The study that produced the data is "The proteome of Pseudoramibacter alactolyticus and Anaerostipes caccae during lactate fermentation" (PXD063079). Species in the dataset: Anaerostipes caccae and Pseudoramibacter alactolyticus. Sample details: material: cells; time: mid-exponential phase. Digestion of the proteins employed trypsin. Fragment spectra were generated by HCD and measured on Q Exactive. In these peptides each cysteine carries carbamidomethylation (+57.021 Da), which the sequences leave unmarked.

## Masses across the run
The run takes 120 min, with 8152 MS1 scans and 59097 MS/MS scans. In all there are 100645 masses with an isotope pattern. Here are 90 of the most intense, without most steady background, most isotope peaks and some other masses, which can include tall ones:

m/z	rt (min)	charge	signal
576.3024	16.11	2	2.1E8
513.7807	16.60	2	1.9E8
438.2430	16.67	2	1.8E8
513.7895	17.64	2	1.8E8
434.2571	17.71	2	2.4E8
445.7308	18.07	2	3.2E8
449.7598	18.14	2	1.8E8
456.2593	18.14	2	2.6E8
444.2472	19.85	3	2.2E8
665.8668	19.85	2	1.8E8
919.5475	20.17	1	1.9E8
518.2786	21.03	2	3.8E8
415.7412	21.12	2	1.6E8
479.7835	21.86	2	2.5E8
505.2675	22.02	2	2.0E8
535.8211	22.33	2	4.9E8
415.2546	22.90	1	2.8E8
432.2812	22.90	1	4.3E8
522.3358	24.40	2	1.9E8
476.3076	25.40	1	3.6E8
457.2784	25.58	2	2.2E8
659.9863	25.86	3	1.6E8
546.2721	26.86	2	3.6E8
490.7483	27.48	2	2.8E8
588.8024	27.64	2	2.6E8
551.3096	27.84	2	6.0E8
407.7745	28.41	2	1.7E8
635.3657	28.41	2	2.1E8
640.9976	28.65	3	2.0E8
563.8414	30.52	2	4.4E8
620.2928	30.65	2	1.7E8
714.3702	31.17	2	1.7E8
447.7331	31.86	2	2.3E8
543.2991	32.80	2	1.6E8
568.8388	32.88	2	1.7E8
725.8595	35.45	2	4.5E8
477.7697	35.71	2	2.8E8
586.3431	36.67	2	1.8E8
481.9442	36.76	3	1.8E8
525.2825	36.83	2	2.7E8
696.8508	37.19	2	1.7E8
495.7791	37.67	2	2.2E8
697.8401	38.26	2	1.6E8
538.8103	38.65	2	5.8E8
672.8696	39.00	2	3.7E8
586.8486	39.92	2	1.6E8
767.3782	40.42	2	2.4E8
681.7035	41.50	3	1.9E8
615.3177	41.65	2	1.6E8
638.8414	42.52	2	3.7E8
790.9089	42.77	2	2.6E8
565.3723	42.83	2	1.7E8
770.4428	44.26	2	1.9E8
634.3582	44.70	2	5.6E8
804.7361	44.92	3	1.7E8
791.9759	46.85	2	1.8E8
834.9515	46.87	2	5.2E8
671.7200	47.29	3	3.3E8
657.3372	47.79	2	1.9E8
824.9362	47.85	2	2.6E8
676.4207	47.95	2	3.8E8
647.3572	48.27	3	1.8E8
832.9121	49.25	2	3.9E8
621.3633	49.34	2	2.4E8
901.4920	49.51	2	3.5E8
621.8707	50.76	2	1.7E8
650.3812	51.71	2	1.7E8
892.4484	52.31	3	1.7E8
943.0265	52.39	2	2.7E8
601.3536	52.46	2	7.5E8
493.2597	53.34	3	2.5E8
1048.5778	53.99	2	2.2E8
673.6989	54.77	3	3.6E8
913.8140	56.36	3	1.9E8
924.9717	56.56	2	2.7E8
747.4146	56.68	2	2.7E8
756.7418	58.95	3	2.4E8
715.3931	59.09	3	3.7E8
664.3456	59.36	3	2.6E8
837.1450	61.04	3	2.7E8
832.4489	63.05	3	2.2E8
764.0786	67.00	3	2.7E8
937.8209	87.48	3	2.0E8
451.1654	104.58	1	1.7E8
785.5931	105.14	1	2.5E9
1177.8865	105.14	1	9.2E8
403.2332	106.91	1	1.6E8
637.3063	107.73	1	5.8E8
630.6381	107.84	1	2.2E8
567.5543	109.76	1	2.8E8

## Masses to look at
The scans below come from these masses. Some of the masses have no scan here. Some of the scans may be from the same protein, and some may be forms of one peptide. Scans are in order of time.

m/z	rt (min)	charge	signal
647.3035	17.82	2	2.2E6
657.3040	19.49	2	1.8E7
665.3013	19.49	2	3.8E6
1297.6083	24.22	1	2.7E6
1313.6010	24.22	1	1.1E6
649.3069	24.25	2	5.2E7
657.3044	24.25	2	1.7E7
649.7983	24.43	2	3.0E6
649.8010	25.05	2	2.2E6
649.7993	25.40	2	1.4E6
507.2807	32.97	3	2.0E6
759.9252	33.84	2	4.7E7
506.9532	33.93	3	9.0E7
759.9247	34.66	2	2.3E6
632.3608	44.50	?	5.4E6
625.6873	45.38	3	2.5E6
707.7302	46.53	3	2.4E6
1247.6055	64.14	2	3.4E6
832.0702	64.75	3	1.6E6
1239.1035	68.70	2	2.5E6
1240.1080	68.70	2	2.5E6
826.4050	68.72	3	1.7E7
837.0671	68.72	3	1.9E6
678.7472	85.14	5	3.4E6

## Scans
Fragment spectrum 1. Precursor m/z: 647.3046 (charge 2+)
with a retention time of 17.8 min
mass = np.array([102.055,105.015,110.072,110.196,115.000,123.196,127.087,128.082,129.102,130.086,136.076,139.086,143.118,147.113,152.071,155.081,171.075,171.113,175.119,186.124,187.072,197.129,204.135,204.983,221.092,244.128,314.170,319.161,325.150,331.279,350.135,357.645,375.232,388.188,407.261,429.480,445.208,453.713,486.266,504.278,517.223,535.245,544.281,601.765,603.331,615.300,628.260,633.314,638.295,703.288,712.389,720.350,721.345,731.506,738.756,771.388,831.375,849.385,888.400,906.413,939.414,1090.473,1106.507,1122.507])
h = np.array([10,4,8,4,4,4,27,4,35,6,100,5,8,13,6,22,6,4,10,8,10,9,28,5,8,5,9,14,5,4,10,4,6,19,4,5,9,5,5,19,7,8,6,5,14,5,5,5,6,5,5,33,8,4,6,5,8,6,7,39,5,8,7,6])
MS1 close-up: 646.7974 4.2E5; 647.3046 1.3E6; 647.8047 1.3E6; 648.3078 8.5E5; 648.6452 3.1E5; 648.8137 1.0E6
Peaks accounted for: {"imm E": 102.055, "y1-H2O": 129.102, "y1-NH3": 130.086, "imm Y": 136.076, "y1": 147.113, "y2-H2O": 186.124, "internal-GE": 187.072, "a2": 197.129, "y2": 204.135, "internal-YG": 221.092, "internal-KD": 244.128, "y3": 319.161, "internal-YGE": 350.135, "b3": 388.188, "b4": 445.208, "y9(2+)": 453.713, "y5-H2O": 486.266, "y5": 504.278, "y10(2+)": 535.245, "y6-H2O": 615.300, "y6": 633.314, "parent-H2O(2+)": 638.295, "y7": 720.350, "y8-H2O": 831.375, "y8": 849.385, "y9-H2O": 888.400, "y9": 906.413, "b10": 1090.473}
Best match: (-17.03)-QLYGESEGKDGK (prob. 0.99)
Source protein: Glucose-6-phosphate isomerase (pgi, B0MH85, Anaerostipes caccae)

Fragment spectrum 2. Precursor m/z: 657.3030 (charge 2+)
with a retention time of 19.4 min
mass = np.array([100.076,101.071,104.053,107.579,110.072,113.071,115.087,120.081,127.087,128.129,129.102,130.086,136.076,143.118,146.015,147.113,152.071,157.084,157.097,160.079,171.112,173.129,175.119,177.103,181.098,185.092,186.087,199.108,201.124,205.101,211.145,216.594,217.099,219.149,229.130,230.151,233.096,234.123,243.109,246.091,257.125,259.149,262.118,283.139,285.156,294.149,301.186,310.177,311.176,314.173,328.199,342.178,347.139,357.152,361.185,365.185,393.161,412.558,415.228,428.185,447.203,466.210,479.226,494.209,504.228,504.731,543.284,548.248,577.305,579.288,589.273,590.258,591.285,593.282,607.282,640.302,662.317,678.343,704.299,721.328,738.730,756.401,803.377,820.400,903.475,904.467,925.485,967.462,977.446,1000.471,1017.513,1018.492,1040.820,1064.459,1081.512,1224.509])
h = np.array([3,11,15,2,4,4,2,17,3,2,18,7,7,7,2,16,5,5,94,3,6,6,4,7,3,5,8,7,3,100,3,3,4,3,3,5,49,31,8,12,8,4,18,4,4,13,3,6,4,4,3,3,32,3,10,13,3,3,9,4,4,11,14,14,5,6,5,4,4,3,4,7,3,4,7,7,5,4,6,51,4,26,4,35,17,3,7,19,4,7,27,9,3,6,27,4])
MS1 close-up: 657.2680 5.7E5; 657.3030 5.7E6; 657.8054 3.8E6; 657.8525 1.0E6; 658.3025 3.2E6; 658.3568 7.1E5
Peaks accounted for: {"imm Q": 101.071, "imm M": 104.053, "imm F": 120.081, "y1-H2O": 129.102, "y1-NH3": 130.086, "y1": 147.113, "internal-NA": 186.087, "a2": 205.101, "y2-CH4SO": 230.151, "b2": 233.096, "internal-NF-CO": 234.123, "internal-NQ": 243.109, "internal-MN": 246.091, "internal-NF": 262.118, "y2": 294.149, "y3-CH4SO": 301.186, "internal-VNQ": 342.178, "b3": 347.139, "internal-NQN": 357.152, "internal-NFV": 361.185, "y3": 365.185, "internal-MNF": 393.161, "y4-CH4SO": 415.228, "a4": 466.210, "y4": 479.226, "b4": 494.209, "y5-NH3": 590.258, "b5": 593.282, "y5": 607.282, "y6-NH3": 704.299, "y6": 721.328, "y7-CH4SO": 756.401, "y7-NH3": 803.377, "y7": 820.400, "y8-CH4SO": 903.475, "y8": 967.462, "y9-CH4SO": 1017.513, "y9": 1081.512}
Best match: TMNFVNQNAM(+15.99)K (prob. 0.99)
Source protein: Glucose-6-phosphate isomerase (pgi, B0MH85, Anaerostipes caccae)

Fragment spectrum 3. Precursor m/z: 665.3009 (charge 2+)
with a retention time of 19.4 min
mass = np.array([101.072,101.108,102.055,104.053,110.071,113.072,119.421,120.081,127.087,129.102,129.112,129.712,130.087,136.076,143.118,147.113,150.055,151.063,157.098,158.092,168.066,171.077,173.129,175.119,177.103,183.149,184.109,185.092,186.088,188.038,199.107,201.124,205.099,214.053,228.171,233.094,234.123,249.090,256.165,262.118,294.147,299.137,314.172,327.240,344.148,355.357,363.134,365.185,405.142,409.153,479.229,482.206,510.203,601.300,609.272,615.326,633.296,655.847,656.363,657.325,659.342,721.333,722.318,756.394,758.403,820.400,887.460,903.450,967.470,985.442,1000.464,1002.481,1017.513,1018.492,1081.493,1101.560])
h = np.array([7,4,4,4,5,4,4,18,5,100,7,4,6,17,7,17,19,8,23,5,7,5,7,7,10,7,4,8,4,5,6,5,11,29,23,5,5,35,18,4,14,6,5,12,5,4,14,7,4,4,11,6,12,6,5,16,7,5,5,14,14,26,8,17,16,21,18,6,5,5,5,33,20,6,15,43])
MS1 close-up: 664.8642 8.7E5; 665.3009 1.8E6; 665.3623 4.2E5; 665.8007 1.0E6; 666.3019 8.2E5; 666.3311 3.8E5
Against scan 2, the neutral mass is about 16.00 Da heavier. Shared peaks include scan 2's y1, y2, y3, y4, y6, y7 and y8. Moved by the same mass: scan 2's b2 to 249.090, b3 to 363.134, b4 to 510.203, b5 to 609.272.
Peaks accounted for: {"imm Q": 101.072, "imm K": 101.108, "imm M": 104.053, "imm F": 120.081, "y1-H2O": 129.102, "y1-NH3": 130.087, "y1": 147.113, "b2-CH4SO": 185.092, "b2": 249.090, "y2": 294.147, "b3-CH4SO": 299.137, "b3": 363.134, "y3": 365.185, "internal-M(+15.99)NF": 409.153, "y4": 479.229, "a4": 482.206, "b4": 510.203, "b5": 609.272, "y6": 721.333, "y7": 820.400, "y8": 967.470, "y9-CH4SO": 1017.513}
Best match: TM(+15.99)NFVNQNAM(+15.99)K (prob. 0.99)
Source protein: Glucose-6-phosphate isomerase (pgi, B0MH85, Anaerostipes caccae)

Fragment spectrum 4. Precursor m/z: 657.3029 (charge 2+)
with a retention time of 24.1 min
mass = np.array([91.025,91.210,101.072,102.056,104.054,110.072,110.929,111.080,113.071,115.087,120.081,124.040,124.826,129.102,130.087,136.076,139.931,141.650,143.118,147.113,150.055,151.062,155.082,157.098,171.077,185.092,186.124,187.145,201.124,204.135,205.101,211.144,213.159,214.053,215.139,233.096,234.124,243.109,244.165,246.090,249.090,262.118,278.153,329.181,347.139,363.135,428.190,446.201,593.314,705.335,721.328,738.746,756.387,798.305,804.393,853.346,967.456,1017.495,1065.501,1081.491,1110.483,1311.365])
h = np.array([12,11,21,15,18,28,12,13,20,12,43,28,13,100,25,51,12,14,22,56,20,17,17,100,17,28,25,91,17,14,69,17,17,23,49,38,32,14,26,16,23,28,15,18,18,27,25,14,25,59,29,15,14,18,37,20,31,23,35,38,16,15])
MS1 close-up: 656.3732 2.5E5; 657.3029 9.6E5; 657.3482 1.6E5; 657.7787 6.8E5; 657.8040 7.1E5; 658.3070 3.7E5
Against scan 3, this peptide measures about 16.00 Da lighter. The peaks in common include that scan's b2, b3 and y1. Shifted by that mass: scan 3's y2 to 278.153, y6 to 705.335.
Peaks accounted for: {"imm Q": 101.072, "imm M": 104.054, "imm F": 120.081, "y1-H2O": 129.102, "y1-NH3": 130.087, "y1": 147.113, "b2-CH4SO": 185.092, "b2": 249.090, "y2": 278.153, "b3": 363.135, "internal-NQNA": 428.190, "y4-NH3": 446.201, "y6": 705.335}
Best match: TM(+15.99)NFVNQNAMK (prob. 0.95)
Source protein: Glucose-6-phosphate isomerase (pgi, B0MH85, Anaerostipes caccae)

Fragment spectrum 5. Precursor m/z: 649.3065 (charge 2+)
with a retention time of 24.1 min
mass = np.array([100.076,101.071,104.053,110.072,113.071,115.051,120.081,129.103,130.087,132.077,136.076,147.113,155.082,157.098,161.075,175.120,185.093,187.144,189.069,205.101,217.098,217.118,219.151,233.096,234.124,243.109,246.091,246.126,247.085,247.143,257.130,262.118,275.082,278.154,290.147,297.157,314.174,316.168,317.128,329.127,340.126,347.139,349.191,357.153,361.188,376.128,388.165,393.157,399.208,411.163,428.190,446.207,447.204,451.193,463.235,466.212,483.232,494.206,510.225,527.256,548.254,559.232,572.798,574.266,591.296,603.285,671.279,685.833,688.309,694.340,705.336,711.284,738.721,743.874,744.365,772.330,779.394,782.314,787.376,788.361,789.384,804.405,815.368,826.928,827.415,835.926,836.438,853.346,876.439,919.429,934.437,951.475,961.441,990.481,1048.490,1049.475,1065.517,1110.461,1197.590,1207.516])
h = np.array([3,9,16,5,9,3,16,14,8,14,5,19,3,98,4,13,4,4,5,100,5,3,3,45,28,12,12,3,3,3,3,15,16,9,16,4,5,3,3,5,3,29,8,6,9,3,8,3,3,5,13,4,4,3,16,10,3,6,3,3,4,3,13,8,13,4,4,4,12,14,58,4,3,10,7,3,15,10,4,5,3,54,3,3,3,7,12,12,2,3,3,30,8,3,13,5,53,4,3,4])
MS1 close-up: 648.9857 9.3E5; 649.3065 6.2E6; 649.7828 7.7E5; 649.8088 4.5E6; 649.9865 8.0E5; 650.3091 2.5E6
Compared with scan 4, this peptide measures about 15.99 Da lighter. Recurring here: that scan's y1, y2 and y6. Moved by the same mass: scan 4's b2 to 233.096, b3 to 347.139.
Peaks accounted for: {"imm Q": 101.071, "imm M": 104.053, "imm F": 120.081, "y1-H2O": 129.103, "y1-NH3": 130.087, "y1": 147.113, "a2": 205.101, "internal-FV-CO": 219.151, "b2": 233.096, "internal-NF-CO": 234.124, "internal-NQ": 243.109, "internal-MN": 246.091, "internal-FV": 247.143, "internal-NF": 262.118, "y2": 278.154, "internal-NAM": 317.128, "b3-H2O": 329.127, "b3": 347.139, "y3": 349.191, "internal-NQN": 357.153, "internal-NFV": 361.188, "internal-MNF": 393.157, "internal-NQNA": 428.190, "y4-NH3": 446.207, "y4": 463.235, "a4": 466.212, "b4": 494.206, "y5-NH3": 574.266, "y5": 591.296, "y6-NH3": 688.309, "y6": 705.336, "y7-NH3": 787.376, "y7": 804.405, "y8": 951.475, "y9-NH3": 1048.490, "y9": 1065.517}
Best match: TMNFVNQNAMK (prob. 0.99)
Source protein: Glucose-6-phosphate isomerase (pgi, B0MH85, Anaerostipes caccae)

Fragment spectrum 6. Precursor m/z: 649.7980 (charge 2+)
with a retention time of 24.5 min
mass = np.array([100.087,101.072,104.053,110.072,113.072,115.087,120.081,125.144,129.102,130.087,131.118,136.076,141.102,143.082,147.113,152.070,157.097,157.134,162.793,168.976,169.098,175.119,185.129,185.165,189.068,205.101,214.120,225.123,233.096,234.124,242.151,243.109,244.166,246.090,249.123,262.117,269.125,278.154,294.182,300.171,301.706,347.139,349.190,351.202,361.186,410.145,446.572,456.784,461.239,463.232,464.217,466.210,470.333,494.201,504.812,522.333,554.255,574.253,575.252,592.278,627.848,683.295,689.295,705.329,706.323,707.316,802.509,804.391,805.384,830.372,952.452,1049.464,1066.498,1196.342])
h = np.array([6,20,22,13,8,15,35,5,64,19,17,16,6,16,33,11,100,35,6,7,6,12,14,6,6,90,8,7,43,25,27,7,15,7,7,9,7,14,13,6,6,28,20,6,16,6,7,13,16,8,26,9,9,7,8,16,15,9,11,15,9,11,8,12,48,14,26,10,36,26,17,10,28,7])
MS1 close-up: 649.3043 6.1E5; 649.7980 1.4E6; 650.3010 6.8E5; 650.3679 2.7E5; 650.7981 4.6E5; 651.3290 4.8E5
Compared with scan 5, the neutral mass is about 0.98 Da heavier. Shared peaks include scan 5's b2, b3, b4, y1, y2 and y3. Moved by the same mass: scan 5's y4 to 464.217, y5 to 592.278, y6 to 706.323, y7 to 805.384, y8 to 952.452.
Peaks accounted for: {"imm Q": 101.072, "imm M": 104.053, "imm F": 120.081, "y1-H2O": 129.102, "y1-NH3": 130.087, "y1": 147.113, "a2": 205.101, "internal-VN": 214.120, "b2": 233.096, "internal-NF-CO": 234.124, "internal-NQ": 243.109, "internal-MN": 246.090, "internal-NF": 262.117, "y2": 278.154, "b3": 347.139, "y3": 349.190, "internal-NFV": 361.186, "y4": 464.217, "a4": 466.210, "b4": 494.201, "y5-NH3": 575.252, "y5": 592.278, "b6-H2O": 689.295, "y6": 706.323, "b6": 707.316, "y7": 805.384, "y8": 952.452, "y9-NH3": 1049.464, "y9": 1066.498}
Best match: TMNFVNQN(+0.98)AMK (prob. 0.90); else TMNFVNQ(+0.98)NAMK (prob. 0.05)
Too few site-determining ions to place the modification firmly.
Source protein: Glucose-6-phosphate isomerase (pgi, B0MH85, Anaerostipes caccae)

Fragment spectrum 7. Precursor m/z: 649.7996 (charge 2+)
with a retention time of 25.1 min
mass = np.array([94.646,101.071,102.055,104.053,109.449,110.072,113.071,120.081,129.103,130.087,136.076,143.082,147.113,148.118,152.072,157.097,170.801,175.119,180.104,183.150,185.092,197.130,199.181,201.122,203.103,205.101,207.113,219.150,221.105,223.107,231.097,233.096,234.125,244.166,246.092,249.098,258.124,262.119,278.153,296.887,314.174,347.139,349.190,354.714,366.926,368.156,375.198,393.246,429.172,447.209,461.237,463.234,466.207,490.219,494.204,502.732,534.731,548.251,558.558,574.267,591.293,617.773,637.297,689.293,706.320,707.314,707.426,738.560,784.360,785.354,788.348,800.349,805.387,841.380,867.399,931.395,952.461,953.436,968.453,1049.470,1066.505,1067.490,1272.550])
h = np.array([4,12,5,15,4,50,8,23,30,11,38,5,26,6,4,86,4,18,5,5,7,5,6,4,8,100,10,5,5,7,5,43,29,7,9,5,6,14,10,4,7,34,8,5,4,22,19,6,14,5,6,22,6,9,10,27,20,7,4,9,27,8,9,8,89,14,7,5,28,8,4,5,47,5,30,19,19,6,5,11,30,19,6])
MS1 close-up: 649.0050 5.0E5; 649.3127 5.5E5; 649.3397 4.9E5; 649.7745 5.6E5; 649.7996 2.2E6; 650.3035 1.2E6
Same precursor as scan 6. A modification may sit on another residue here, which would move the fragments between the two sites. Recurring here: scan 6's b4, y1, y2, y3, y6, y7, y8 and y9.
Peaks accounted for: {"imm Q": 101.071, "imm M": 104.053, "imm F": 120.081, "y1-H2O": 129.103, "y1-NH3": 130.087, "y1": 147.113, "y1+i": 148.118, "a2": 205.101, "b2": 233.096, "internal-NF-CO": 234.125, "internal-MN": 246.092, "internal-NF": 262.119, "y2": 278.153, "b3": 347.139, "y3": 349.190, "internal-N(+0.98)QNA": 429.172, "y4": 463.234, "b4": 494.204, "y5-NH3": 574.267, "y5": 591.293, "y6-NH3": 689.293, "y6": 706.320, "y7": 805.387, "y8": 952.461, "y9-NH3": 1049.470, "y9": 1066.505}
Best match: TMNFVN(+0.98)QNAMK (prob. 0.98)
Source protein: Glucose-6-phosphate isomerase (pgi, B0MH85, Anaerostipes caccae)

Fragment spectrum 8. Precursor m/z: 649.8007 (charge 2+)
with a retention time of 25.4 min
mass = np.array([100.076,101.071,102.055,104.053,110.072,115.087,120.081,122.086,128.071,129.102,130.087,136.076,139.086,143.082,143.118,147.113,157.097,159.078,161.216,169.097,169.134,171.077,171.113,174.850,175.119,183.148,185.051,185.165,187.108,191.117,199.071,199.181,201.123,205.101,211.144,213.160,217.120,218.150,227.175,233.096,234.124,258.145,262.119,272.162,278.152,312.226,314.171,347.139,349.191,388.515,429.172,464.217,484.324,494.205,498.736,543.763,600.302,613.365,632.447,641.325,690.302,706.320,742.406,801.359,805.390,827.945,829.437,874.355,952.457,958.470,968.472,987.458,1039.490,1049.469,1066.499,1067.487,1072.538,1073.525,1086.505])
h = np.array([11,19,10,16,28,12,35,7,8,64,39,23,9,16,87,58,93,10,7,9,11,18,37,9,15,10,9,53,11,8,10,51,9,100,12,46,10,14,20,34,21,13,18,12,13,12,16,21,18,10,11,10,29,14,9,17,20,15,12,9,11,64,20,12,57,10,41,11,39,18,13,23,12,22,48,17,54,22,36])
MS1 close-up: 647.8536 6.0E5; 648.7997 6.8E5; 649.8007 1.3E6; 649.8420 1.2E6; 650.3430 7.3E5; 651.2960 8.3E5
Same precursor as scan 7 and at about the same time. A modification may sit on another residue here, which would move the fragments between the two sites. The peaks in common include scan 7's b4, y1, y2, y3, y6, y7, y8 and y9.
Peaks accounted for: {"imm Q": 101.071, "imm M": 104.053, "imm F": 120.081, "y1-H2O": 129.102, "y1-NH3": 130.087, "y1": 147.113, "a2": 205.101, "b2": 233.096, "y2": 278.152, "b3": 347.139, "y3": 349.191, "internal-NQN(+0.98)A": 429.172, "y4": 464.217, "b4": 494.205, "y6": 706.320, "y7": 805.390, "y8": 952.457, "y9-NH3": 1049.469, "y9": 1066.499}
Best match: TMNFVNQN(+0.98)AMK (prob. 0.90); else TMNFVN(+0.98)QNAMK (prob. 0.05)
Too few site-determining ions to place the modification firmly.
Source protein: Glucose-6-phosphate isomerase (pgi, B0MH85, Anaerostipes caccae)

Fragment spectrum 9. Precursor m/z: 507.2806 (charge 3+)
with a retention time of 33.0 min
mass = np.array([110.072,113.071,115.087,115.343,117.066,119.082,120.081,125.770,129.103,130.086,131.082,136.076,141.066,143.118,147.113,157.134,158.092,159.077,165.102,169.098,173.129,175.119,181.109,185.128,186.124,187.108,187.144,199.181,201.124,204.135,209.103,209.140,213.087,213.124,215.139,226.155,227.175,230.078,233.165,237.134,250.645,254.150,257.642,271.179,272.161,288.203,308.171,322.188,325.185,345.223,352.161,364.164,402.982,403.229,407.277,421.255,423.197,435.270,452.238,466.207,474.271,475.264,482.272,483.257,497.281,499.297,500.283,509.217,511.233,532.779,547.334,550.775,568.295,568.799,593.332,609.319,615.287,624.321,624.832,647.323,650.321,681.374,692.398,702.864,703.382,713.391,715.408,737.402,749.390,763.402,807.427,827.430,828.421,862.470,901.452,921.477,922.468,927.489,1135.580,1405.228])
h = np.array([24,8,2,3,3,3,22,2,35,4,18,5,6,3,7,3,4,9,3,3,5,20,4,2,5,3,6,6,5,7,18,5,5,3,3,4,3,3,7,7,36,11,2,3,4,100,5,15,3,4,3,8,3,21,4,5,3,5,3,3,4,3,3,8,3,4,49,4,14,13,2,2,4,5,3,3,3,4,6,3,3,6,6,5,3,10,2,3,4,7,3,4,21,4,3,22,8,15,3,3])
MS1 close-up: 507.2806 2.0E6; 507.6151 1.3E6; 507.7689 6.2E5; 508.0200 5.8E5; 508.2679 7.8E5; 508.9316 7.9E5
Peaks accounted for: {"imm H": 110.072, "a2": 131.082, "b2-H2O": 141.066, "internal-LA-CO": 157.134, "y1-NH3": 158.092, "b2": 159.077, "y1": 175.119, "internal-AH-CO": 181.109, "internal-LA": 185.128, "internal-TI-CO": 187.144, "internal-IL-CO": 199.181, "internal-AH": 209.103, "internal-HV-CO": 209.140, "internal-PN(+0.98)": 213.087, "internal-TI": 215.139, "internal-IL": 227.175, "internal-DGG": 230.078, "internal-HV": 237.134, "y4(2+)": 250.645, "b3-H2O": 254.150, "y2-NH3": 271.179, "b3": 272.161, "y2": 288.203, "internal-AHV": 308.171, "internal-LAH": 322.188, "internal-HVD": 352.161, "y3": 403.229, "internal-LAHV": 421.255, "internal-AHVD": 423.197, "internal-ILAH": 435.270, "b10-H2O(2+)": 452.238, "y4-H2O": 482.272, "y4-NH3": 483.257, "y4": 500.283, "y10(2+)": 532.779, "y11(2+)": 568.295, "y11(2+)+i": 568.799, "b6": 593.332, "y12(2+)": 624.832, "y13(2+)": 681.374, "b7": 692.398, "y7": 713.391, "b8": 807.427, "y8": 828.421, "b10": 921.477, "y9": 927.489, "y11": 1135.580}
Best match: GTILAHVDGGVPN(+0.98)LR (prob. 0.99)
Source protein: Glucose-6-phosphate isomerase (pgi, B0MH85, Anaerostipes caccae)

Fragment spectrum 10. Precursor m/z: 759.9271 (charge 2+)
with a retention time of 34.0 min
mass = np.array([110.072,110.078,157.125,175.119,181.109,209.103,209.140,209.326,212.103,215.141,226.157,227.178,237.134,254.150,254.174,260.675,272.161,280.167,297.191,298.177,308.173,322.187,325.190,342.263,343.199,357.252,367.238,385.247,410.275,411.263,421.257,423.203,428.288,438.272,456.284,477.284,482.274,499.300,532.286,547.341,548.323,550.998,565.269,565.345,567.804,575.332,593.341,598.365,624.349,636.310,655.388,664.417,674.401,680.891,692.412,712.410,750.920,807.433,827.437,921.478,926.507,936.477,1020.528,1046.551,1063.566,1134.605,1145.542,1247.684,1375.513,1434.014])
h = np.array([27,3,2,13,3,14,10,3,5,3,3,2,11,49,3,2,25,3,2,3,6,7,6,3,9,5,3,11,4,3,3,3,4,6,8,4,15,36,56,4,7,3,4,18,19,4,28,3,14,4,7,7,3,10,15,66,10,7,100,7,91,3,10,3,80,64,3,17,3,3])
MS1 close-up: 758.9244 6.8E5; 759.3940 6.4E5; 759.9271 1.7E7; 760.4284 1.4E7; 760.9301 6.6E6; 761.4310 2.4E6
Against scan 9, this peptide measures about 0.98 Da lighter. The peaks in common include that scan's b3, b6, b7, b8, b10 and y1. Moved by the same mass, divided by the ion's charge: scan 9's y4 to 499.300, y7 to 712.410, y8 to 827.437, y9 to 926.507, y10(2+) to 532.286.
Peaks accounted for: {"imm H": 110.072, "y1": 175.119, "internal-AH-CO": 181.109, "internal-AH": 209.103, "internal-HV-CO": 209.140, "internal-PN": 212.103, "internal-TI": 215.141, "internal-IL": 227.178, "internal-HV": 237.134, "b3-H2O": 254.150, "b3": 272.161, "internal-AHV": 308.173, "internal-LAH": 322.187, "internal-PNL": 325.190, "a4": 357.252, "b4-H2O": 367.238, "b4": 385.247, "internal-LAHV": 421.257, "a5": 428.288, "b5-H2O": 438.272, "b5": 456.284, "y4-NH3": 482.274, "y4": 499.300, "y10(2+)": 532.286, "a6": 565.345, "y11(2+)": 567.804, "b6-H2O": 575.332, "b6": 593.341, "y5": 598.365, "y12(2+)": 624.349, "y6": 655.388, "a7": 664.417, "b7-H2O": 674.401, "y13(2+)": 680.891, "b7": 692.412, "y7": 712.410, "parent-H2O(2+)": 750.920, "b8": 807.433, "y8": 827.437, "b10": 921.478, "y9": 926.507, "y10": 1063.566, "y11": 1134.605, "y12": 1247.684}
Best match: GTILAHVDGGVPNLR (prob. 0.99)
Source protein: Glucose-6-phosphate isomerase (pgi, B0MH85, Anaerostipes caccae)

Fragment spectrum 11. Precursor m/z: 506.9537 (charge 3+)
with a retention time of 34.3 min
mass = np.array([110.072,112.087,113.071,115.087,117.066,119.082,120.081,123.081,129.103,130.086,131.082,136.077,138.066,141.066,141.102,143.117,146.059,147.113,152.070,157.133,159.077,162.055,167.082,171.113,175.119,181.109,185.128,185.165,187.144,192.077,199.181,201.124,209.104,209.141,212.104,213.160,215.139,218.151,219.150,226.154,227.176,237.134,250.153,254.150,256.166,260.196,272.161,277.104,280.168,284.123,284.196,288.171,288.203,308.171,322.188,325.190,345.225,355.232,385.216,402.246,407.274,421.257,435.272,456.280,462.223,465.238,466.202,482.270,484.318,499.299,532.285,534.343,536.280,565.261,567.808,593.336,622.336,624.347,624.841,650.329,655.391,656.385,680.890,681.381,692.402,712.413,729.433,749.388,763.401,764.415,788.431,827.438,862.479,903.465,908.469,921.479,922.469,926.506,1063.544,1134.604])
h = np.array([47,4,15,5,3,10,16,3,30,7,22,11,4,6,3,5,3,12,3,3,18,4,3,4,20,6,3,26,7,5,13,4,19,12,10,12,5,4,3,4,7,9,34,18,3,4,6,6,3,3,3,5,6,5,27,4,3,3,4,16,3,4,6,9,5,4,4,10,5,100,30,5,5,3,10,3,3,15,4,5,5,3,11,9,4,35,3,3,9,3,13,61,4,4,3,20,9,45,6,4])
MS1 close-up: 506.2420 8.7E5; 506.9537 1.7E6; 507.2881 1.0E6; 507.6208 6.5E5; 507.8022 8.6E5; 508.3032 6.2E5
Same neutral mass as scan 10, in a different charge state and at about the same time. Recurring here: scan 10's y7, y8, y9, y10(2+), y11, y11(2+), y12(2+) and y13(2+).
Peaks accounted for: {"imm H": 110.072, "imm R-NH3": 112.087, "a2": 131.082, "b2-H2O": 141.066, "internal-LA-CO": 157.133, "b2": 159.077, "y1": 175.119, "internal-AH-CO": 181.109, "internal-LA": 185.128, "internal-TI-CO": 187.144, "internal-IL-CO": 199.181, "internal-AH": 209.104, "internal-HV-CO": 209.141, "internal-PN": 212.104, "internal-TI": 215.139, "internal-IL": 227.176, "internal-HV": 237.134, "y4(2+)": 250.153, "b3-H2O": 254.150, "b3": 272.161, "b6-H2O(2+)": 288.171, "y2": 288.203, "internal-AHV": 308.171, "internal-LAH": 322.188, "internal-PNL": 325.190, "y3-NH3": 385.216, "y3": 402.246, "internal-LAHV": 421.257, "internal-ILAH": 435.272, "b5": 456.280, "y4-NH3": 482.270, "y4": 499.299, "y10(2+)": 532.285, "y11(2+)": 567.808, "b6": 593.336, "y12(2+)": 624.347, "y6": 655.391, "y13(2+)": 680.890, "b7": 692.402, "y7": 712.413, "y8": 827.438, "b10-H2O": 903.465, "b10": 921.479, "y9": 926.506, "y11": 1134.604}
Best match: GTILAHVDGGVPNLR (prob. 0.99)
Source protein: Glucose-6-phosphate isomerase (pgi, B0MH85, Anaerostipes caccae)

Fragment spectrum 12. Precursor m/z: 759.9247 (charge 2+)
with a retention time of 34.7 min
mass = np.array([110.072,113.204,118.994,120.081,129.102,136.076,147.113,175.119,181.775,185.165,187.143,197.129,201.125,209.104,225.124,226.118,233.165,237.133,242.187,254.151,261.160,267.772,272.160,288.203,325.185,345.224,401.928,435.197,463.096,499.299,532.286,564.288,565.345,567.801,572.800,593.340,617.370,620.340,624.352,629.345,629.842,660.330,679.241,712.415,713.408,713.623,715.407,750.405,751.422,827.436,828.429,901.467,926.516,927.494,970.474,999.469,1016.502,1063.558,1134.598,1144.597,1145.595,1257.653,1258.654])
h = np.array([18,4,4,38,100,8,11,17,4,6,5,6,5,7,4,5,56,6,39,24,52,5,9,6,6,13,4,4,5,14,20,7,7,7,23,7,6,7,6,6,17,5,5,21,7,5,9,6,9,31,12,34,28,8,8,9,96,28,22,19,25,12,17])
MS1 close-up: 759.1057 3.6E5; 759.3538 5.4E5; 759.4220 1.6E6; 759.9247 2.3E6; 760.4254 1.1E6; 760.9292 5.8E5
The same neutral mass as scan 11, in a different charge state and at about the same time. The peaks in common include that scan's y2, y4, y7, y8, y10(2+), y11, y11(2+) and y12(2+).
Peaks accounted for: {"imm H": 110.072, "y1": 175.119, "b3-H2O": 254.151, "b3": 272.160, "y2": 288.203, "internal-PNL": 325.185, "y4": 499.299, "y10(2+)": 532.286, "a6": 565.345, "y11(2+)": 567.801, "b6": 593.340, "y12(2+)": 624.352, "y7": 712.415, "y8": 827.436, "y10": 1063.558, "y11": 1134.598}
Best match: GTILAHVDGGVPNLR (prob. 0.99)
Source protein: Glucose-6-phosphate isomerase (pgi, B0MH85, Anaerostipes caccae)

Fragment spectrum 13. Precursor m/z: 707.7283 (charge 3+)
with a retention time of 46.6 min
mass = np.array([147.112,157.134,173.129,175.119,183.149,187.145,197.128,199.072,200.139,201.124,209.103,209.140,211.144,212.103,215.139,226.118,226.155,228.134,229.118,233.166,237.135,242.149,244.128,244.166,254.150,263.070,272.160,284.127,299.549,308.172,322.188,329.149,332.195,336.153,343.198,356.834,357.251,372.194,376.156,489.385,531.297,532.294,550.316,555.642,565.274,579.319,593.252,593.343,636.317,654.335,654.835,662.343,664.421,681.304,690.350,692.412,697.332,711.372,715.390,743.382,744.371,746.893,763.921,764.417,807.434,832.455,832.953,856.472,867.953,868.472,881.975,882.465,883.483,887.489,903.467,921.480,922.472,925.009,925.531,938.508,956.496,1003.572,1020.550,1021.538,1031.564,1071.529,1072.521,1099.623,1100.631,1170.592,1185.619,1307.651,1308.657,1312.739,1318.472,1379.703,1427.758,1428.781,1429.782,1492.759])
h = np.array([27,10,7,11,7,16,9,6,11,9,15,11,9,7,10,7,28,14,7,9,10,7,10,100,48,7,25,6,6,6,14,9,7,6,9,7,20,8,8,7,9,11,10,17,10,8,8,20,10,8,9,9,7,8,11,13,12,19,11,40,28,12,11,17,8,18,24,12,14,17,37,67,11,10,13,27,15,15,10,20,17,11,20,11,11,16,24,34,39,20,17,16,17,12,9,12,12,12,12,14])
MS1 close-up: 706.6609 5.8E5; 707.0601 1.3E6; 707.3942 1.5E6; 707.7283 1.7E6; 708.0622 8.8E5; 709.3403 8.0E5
Peaks accounted for: {"y1": 147.112, "y2-H2O": 226.155, "y2": 244.166, "b3-H2O": 254.150, "b3": 272.160, "internal-AHV": 308.172, "internal-LAH": 322.188, "internal-VDGG": 329.149, "y3": 357.251, "y9(2+)": 550.316, "b6": 593.343, "b7": 692.412, "internal-PNLRFD": 743.382, "y14(2+)": 763.921, "y14(2+)+i": 764.417, "b8": 807.434, "y15(2+)": 832.455, "y15(2+)+i": 832.953, "y16(2+)": 867.953, "b17(2+)": 881.975, "b10-H2O": 903.467, "b10": 921.480, "b18(2+)": 938.508, "b11": 1020.550, "y19(2+)": 1031.564, "y9": 1099.623, "y9+i": 1100.631, "y12": 1312.739, "y13": 1427.758}
Best match: GTILAHVDGGVPNLRFDIPK isolated at M+2 (prob. 0.99)
Source protein: Glucose-6-phosphate isomerase (pgi, B0MH85, Anaerostipes caccae)

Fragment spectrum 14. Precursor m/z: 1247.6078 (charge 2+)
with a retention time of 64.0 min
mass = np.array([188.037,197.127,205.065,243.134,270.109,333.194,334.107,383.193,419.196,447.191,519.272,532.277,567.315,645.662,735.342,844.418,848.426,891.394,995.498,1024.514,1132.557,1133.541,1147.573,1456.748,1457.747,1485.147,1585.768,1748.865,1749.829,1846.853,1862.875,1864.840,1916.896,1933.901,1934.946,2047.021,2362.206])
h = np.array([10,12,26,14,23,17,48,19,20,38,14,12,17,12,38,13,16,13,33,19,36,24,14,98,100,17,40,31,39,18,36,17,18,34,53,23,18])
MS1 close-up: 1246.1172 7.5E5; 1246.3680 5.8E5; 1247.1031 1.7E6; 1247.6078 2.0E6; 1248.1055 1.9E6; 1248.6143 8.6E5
Peaks accounted for: {"b2": 205.065, "internal-EI": 243.134, "b3-CH4SO": 270.109, "y2": 333.194, "b3": 334.107, "b4-CH4SO": 383.193, "a4": 419.196, "b4": 447.191, "y3": 519.272, "b6-CH4SO": 567.315, "y5": 735.342, "b8-CH4SO": 844.418, "y6": 848.426, "b8-NH3": 891.394, "y7": 995.498, "y8": 1132.557, "y11": 1456.748, "y11+i": 1457.747, "y12": 1585.768, "y13": 1748.865, "y14": 1862.875, "y15-NH3": 1916.896, "y15": 1933.901, "y16": 2047.021}
Best match: GM(+15.99)EILANYEPNLHFISEWWK isolated at M+1 (prob. 0.99)
Source protein: Glucose-6-phosphate isomerase (pgi, B0MH85, Anaerostipes caccae)

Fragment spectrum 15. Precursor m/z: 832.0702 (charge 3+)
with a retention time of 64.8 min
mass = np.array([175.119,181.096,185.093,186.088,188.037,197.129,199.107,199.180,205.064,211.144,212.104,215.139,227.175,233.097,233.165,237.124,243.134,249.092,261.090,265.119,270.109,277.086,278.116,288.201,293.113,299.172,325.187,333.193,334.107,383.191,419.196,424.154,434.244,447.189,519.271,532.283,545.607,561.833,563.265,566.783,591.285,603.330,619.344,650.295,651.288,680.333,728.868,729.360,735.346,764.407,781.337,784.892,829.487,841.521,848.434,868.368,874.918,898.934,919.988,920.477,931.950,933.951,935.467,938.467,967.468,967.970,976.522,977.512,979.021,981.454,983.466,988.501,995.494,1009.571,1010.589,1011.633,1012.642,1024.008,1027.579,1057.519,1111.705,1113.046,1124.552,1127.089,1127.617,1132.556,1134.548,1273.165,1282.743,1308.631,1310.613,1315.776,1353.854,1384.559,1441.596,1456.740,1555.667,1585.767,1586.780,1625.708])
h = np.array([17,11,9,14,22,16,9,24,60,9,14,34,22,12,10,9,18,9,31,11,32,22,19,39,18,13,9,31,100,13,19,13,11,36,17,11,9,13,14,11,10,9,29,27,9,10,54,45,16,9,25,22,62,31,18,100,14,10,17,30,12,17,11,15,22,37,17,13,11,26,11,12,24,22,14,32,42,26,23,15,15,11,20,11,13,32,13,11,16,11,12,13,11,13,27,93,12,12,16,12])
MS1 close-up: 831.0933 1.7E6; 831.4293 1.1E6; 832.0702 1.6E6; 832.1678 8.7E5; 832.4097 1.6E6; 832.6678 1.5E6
Peaks accounted for: {"b2": 205.064, "b3-CH4SO": 270.109, "internal-LAN": 299.172, "internal-PNL": 325.187, "y2": 333.193, "b3": 334.107, "b4-CH4SO": 383.191, "a4": 419.196, "b4": 447.189, "y3": 519.271, "y8(2+)": 566.783, "y11(2+)": 728.868, "y5": 735.346, "y12-NH3(2+)": 784.892, "y6": 848.434, "y13(2+)": 874.918, "y14(2+)": 931.950, "y15(2+)": 967.468, "y15(2+)+i": 967.970, "y7": 995.494, "y16(2+)": 1024.008, "y8": 1132.556, "y11": 1456.740, "y12": 1585.767, "y12+i": 1586.780}
Best match: GM(+15.99)EILANYEPNLHFISEWWK isolated at M+1 (prob. 0.99)
Source protein: Glucose-6-phosphate isomerase (pgi, B0MH85, Anaerostipes caccae)

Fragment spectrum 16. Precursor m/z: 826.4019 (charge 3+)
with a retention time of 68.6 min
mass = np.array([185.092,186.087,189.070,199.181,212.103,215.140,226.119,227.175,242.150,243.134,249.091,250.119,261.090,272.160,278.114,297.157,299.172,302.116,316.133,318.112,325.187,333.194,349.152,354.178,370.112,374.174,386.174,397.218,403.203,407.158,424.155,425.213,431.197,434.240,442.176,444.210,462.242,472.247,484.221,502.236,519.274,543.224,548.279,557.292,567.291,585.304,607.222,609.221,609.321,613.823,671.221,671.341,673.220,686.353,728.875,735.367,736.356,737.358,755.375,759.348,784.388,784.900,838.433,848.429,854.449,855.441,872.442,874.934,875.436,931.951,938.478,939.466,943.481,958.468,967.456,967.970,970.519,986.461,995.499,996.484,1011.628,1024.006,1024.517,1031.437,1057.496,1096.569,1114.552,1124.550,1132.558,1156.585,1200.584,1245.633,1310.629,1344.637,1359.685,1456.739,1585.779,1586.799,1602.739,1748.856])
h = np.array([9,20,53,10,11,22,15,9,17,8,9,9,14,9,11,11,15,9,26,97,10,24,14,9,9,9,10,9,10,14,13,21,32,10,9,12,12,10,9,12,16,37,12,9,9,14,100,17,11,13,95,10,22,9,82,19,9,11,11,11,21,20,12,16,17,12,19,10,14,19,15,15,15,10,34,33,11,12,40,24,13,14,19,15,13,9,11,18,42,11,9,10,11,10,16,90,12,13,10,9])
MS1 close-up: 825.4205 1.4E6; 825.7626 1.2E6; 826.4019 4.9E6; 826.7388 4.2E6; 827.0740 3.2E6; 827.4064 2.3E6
Peaks accounted for: {"b2": 189.070, "internal-LAN": 299.172, "b3": 318.112, "internal-PNL": 325.187, "y2": 333.194, "internal-ANY": 349.152, "internal-MEI": 374.174, "a4": 403.203, "internal-NYE": 407.158, "b4": 431.197, "y3": 519.274, "y10-H2O(2+)": 671.341, "y11(2+)": 728.875, "y12-H2O(2+)": 784.388, "y6": 848.429, "y13(2+)": 874.934, "y13(2+)+i": 875.436, "y14(2+)": 931.951, "y15-H2O(2+)": 958.468, "y15(2+)": 967.456, "y7": 995.499, "y16(2+)": 1024.006, "y8-H2O": 1114.552, "y8": 1132.558, "y9": 1245.633, "y10": 1359.685, "y11": 1456.739, "y12": 1585.779, "y13": 1748.856}
Best match: GMEILANYEPNLHFISEWWK (prob. 0.99)
Source protein: Glucose-6-phosphate isomerase (pgi, B0MH85, Anaerostipes caccae)

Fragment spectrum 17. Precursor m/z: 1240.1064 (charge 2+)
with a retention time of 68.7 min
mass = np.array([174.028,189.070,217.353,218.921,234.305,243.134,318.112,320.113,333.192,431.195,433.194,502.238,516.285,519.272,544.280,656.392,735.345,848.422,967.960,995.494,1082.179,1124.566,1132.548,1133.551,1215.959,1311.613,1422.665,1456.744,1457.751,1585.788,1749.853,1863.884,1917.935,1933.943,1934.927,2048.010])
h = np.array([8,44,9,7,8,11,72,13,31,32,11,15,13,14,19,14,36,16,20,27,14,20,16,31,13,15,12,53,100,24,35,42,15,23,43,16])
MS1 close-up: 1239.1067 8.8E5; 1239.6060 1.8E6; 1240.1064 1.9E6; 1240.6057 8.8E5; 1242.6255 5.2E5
Peaks accounted for: {"b2": 189.070, "internal-EI": 243.134, "b3": 318.112, "y2": 333.192, "b4": 431.195, "y3-NH3": 502.238, "a5": 516.285, "y3": 519.272, "b5": 544.280, "y5": 735.345, "y6": 848.422, "y15(2+)": 967.960, "y7": 995.494, "y8": 1132.548, "y8+i": 1133.551, "y11": 1456.744, "y11+i": 1457.751, "y12": 1585.788, "y14": 1863.884, "y15": 1934.927, "y16": 2048.010}
Best match: GMEILAN(+0.98)YEPNLHFISEWWK isolated at M+1 (prob. 0.65); else GMEILANYEPNLHFISEWWK isolated at M+2 (prob. 0.25)
The 1 Da shift has two readings: isotope or deamidation.
Source protein: Glucose-6-phosphate isomerase (pgi, B0MH85, Anaerostipes caccae)

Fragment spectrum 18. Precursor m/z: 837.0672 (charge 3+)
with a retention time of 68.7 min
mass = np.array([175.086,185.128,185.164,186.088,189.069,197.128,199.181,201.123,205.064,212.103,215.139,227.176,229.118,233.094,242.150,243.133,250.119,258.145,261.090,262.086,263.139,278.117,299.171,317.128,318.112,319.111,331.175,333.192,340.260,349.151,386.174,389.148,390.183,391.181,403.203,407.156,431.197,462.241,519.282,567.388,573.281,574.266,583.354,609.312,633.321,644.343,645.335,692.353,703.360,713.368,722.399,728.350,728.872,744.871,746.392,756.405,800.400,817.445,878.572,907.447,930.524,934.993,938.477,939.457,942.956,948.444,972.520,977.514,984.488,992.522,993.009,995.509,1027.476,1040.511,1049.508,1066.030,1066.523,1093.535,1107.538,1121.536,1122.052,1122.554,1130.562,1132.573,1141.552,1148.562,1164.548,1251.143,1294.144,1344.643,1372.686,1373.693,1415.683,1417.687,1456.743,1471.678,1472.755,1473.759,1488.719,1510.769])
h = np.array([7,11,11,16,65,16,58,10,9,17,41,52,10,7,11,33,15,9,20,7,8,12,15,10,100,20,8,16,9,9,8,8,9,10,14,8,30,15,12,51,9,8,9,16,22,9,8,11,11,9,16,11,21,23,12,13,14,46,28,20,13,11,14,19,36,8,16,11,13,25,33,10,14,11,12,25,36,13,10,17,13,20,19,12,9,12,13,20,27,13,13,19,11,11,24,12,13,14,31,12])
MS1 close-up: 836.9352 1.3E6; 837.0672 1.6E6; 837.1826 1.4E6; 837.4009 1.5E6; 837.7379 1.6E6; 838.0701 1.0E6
Peaks accounted for: nothing assigned
Best match: no reliable match

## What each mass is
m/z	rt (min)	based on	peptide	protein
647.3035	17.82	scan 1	(-17.03)-QLYGESEGKDGK	pgi
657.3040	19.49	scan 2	TMNFVNQNAM(+15.99)K	pgi
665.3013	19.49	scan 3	TM(+15.99)NFVNQNAM(+15.99)K	pgi
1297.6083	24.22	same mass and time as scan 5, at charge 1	TMNFVNQNAMK	pgi
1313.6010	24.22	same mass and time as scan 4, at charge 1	TM(+15.99)NFVNQNAMK	pgi
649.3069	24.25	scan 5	TMNFVNQNAMK	pgi
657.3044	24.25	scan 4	TM(+15.99)NFVNQNAMK	pgi
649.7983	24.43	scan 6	TMNFVNQN(+0.98)AMK (site uncertain)	pgi
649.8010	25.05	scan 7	TMNFVN(+0.98)QNAMK	pgi
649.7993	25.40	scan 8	TMNFVNQN(+0.98)AMK (site uncertain)	pgi
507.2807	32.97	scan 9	GTILAHVDGGVPN(+0.98)LR	pgi
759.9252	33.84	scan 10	GTILAHVDGGVPNLR	pgi
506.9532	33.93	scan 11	GTILAHVDGGVPNLR	pgi
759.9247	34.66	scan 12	GTILAHVDGGVPNLR	pgi
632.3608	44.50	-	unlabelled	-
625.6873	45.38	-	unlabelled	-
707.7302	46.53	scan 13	GTILAHVDGGVPNLRFDIPK isolated at M+2	pgi
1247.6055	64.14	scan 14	GM(+15.99)EILANYEPNLHFISEWWK isolated at M+1	pgi
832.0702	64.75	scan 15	GM(+15.99)EILANYEPNLHFISEWWK isolated at M+1	pgi
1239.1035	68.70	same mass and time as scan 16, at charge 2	GMEILANYEPNLHFISEWWK	pgi
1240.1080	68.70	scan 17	GMEILAN(+0.98)YEPNLHFISEWWK isolated at M+1 (uncertain)	pgi
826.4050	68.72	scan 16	GMEILANYEPNLHFISEWWK	pgi
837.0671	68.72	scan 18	unlabelled	-
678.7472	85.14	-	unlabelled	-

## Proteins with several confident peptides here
- Scans 1, 2, 3, 4, 5, 6, 7, 8, 9, 10, 11, 12, 13, 14, 15, 16 and 17: 5 peptides of Glucose-6-phosphate isomerase (pgi, B0MH85, Anaerostipes caccae). These scans cover residues 266-297 and 357-387 of its 448 residues.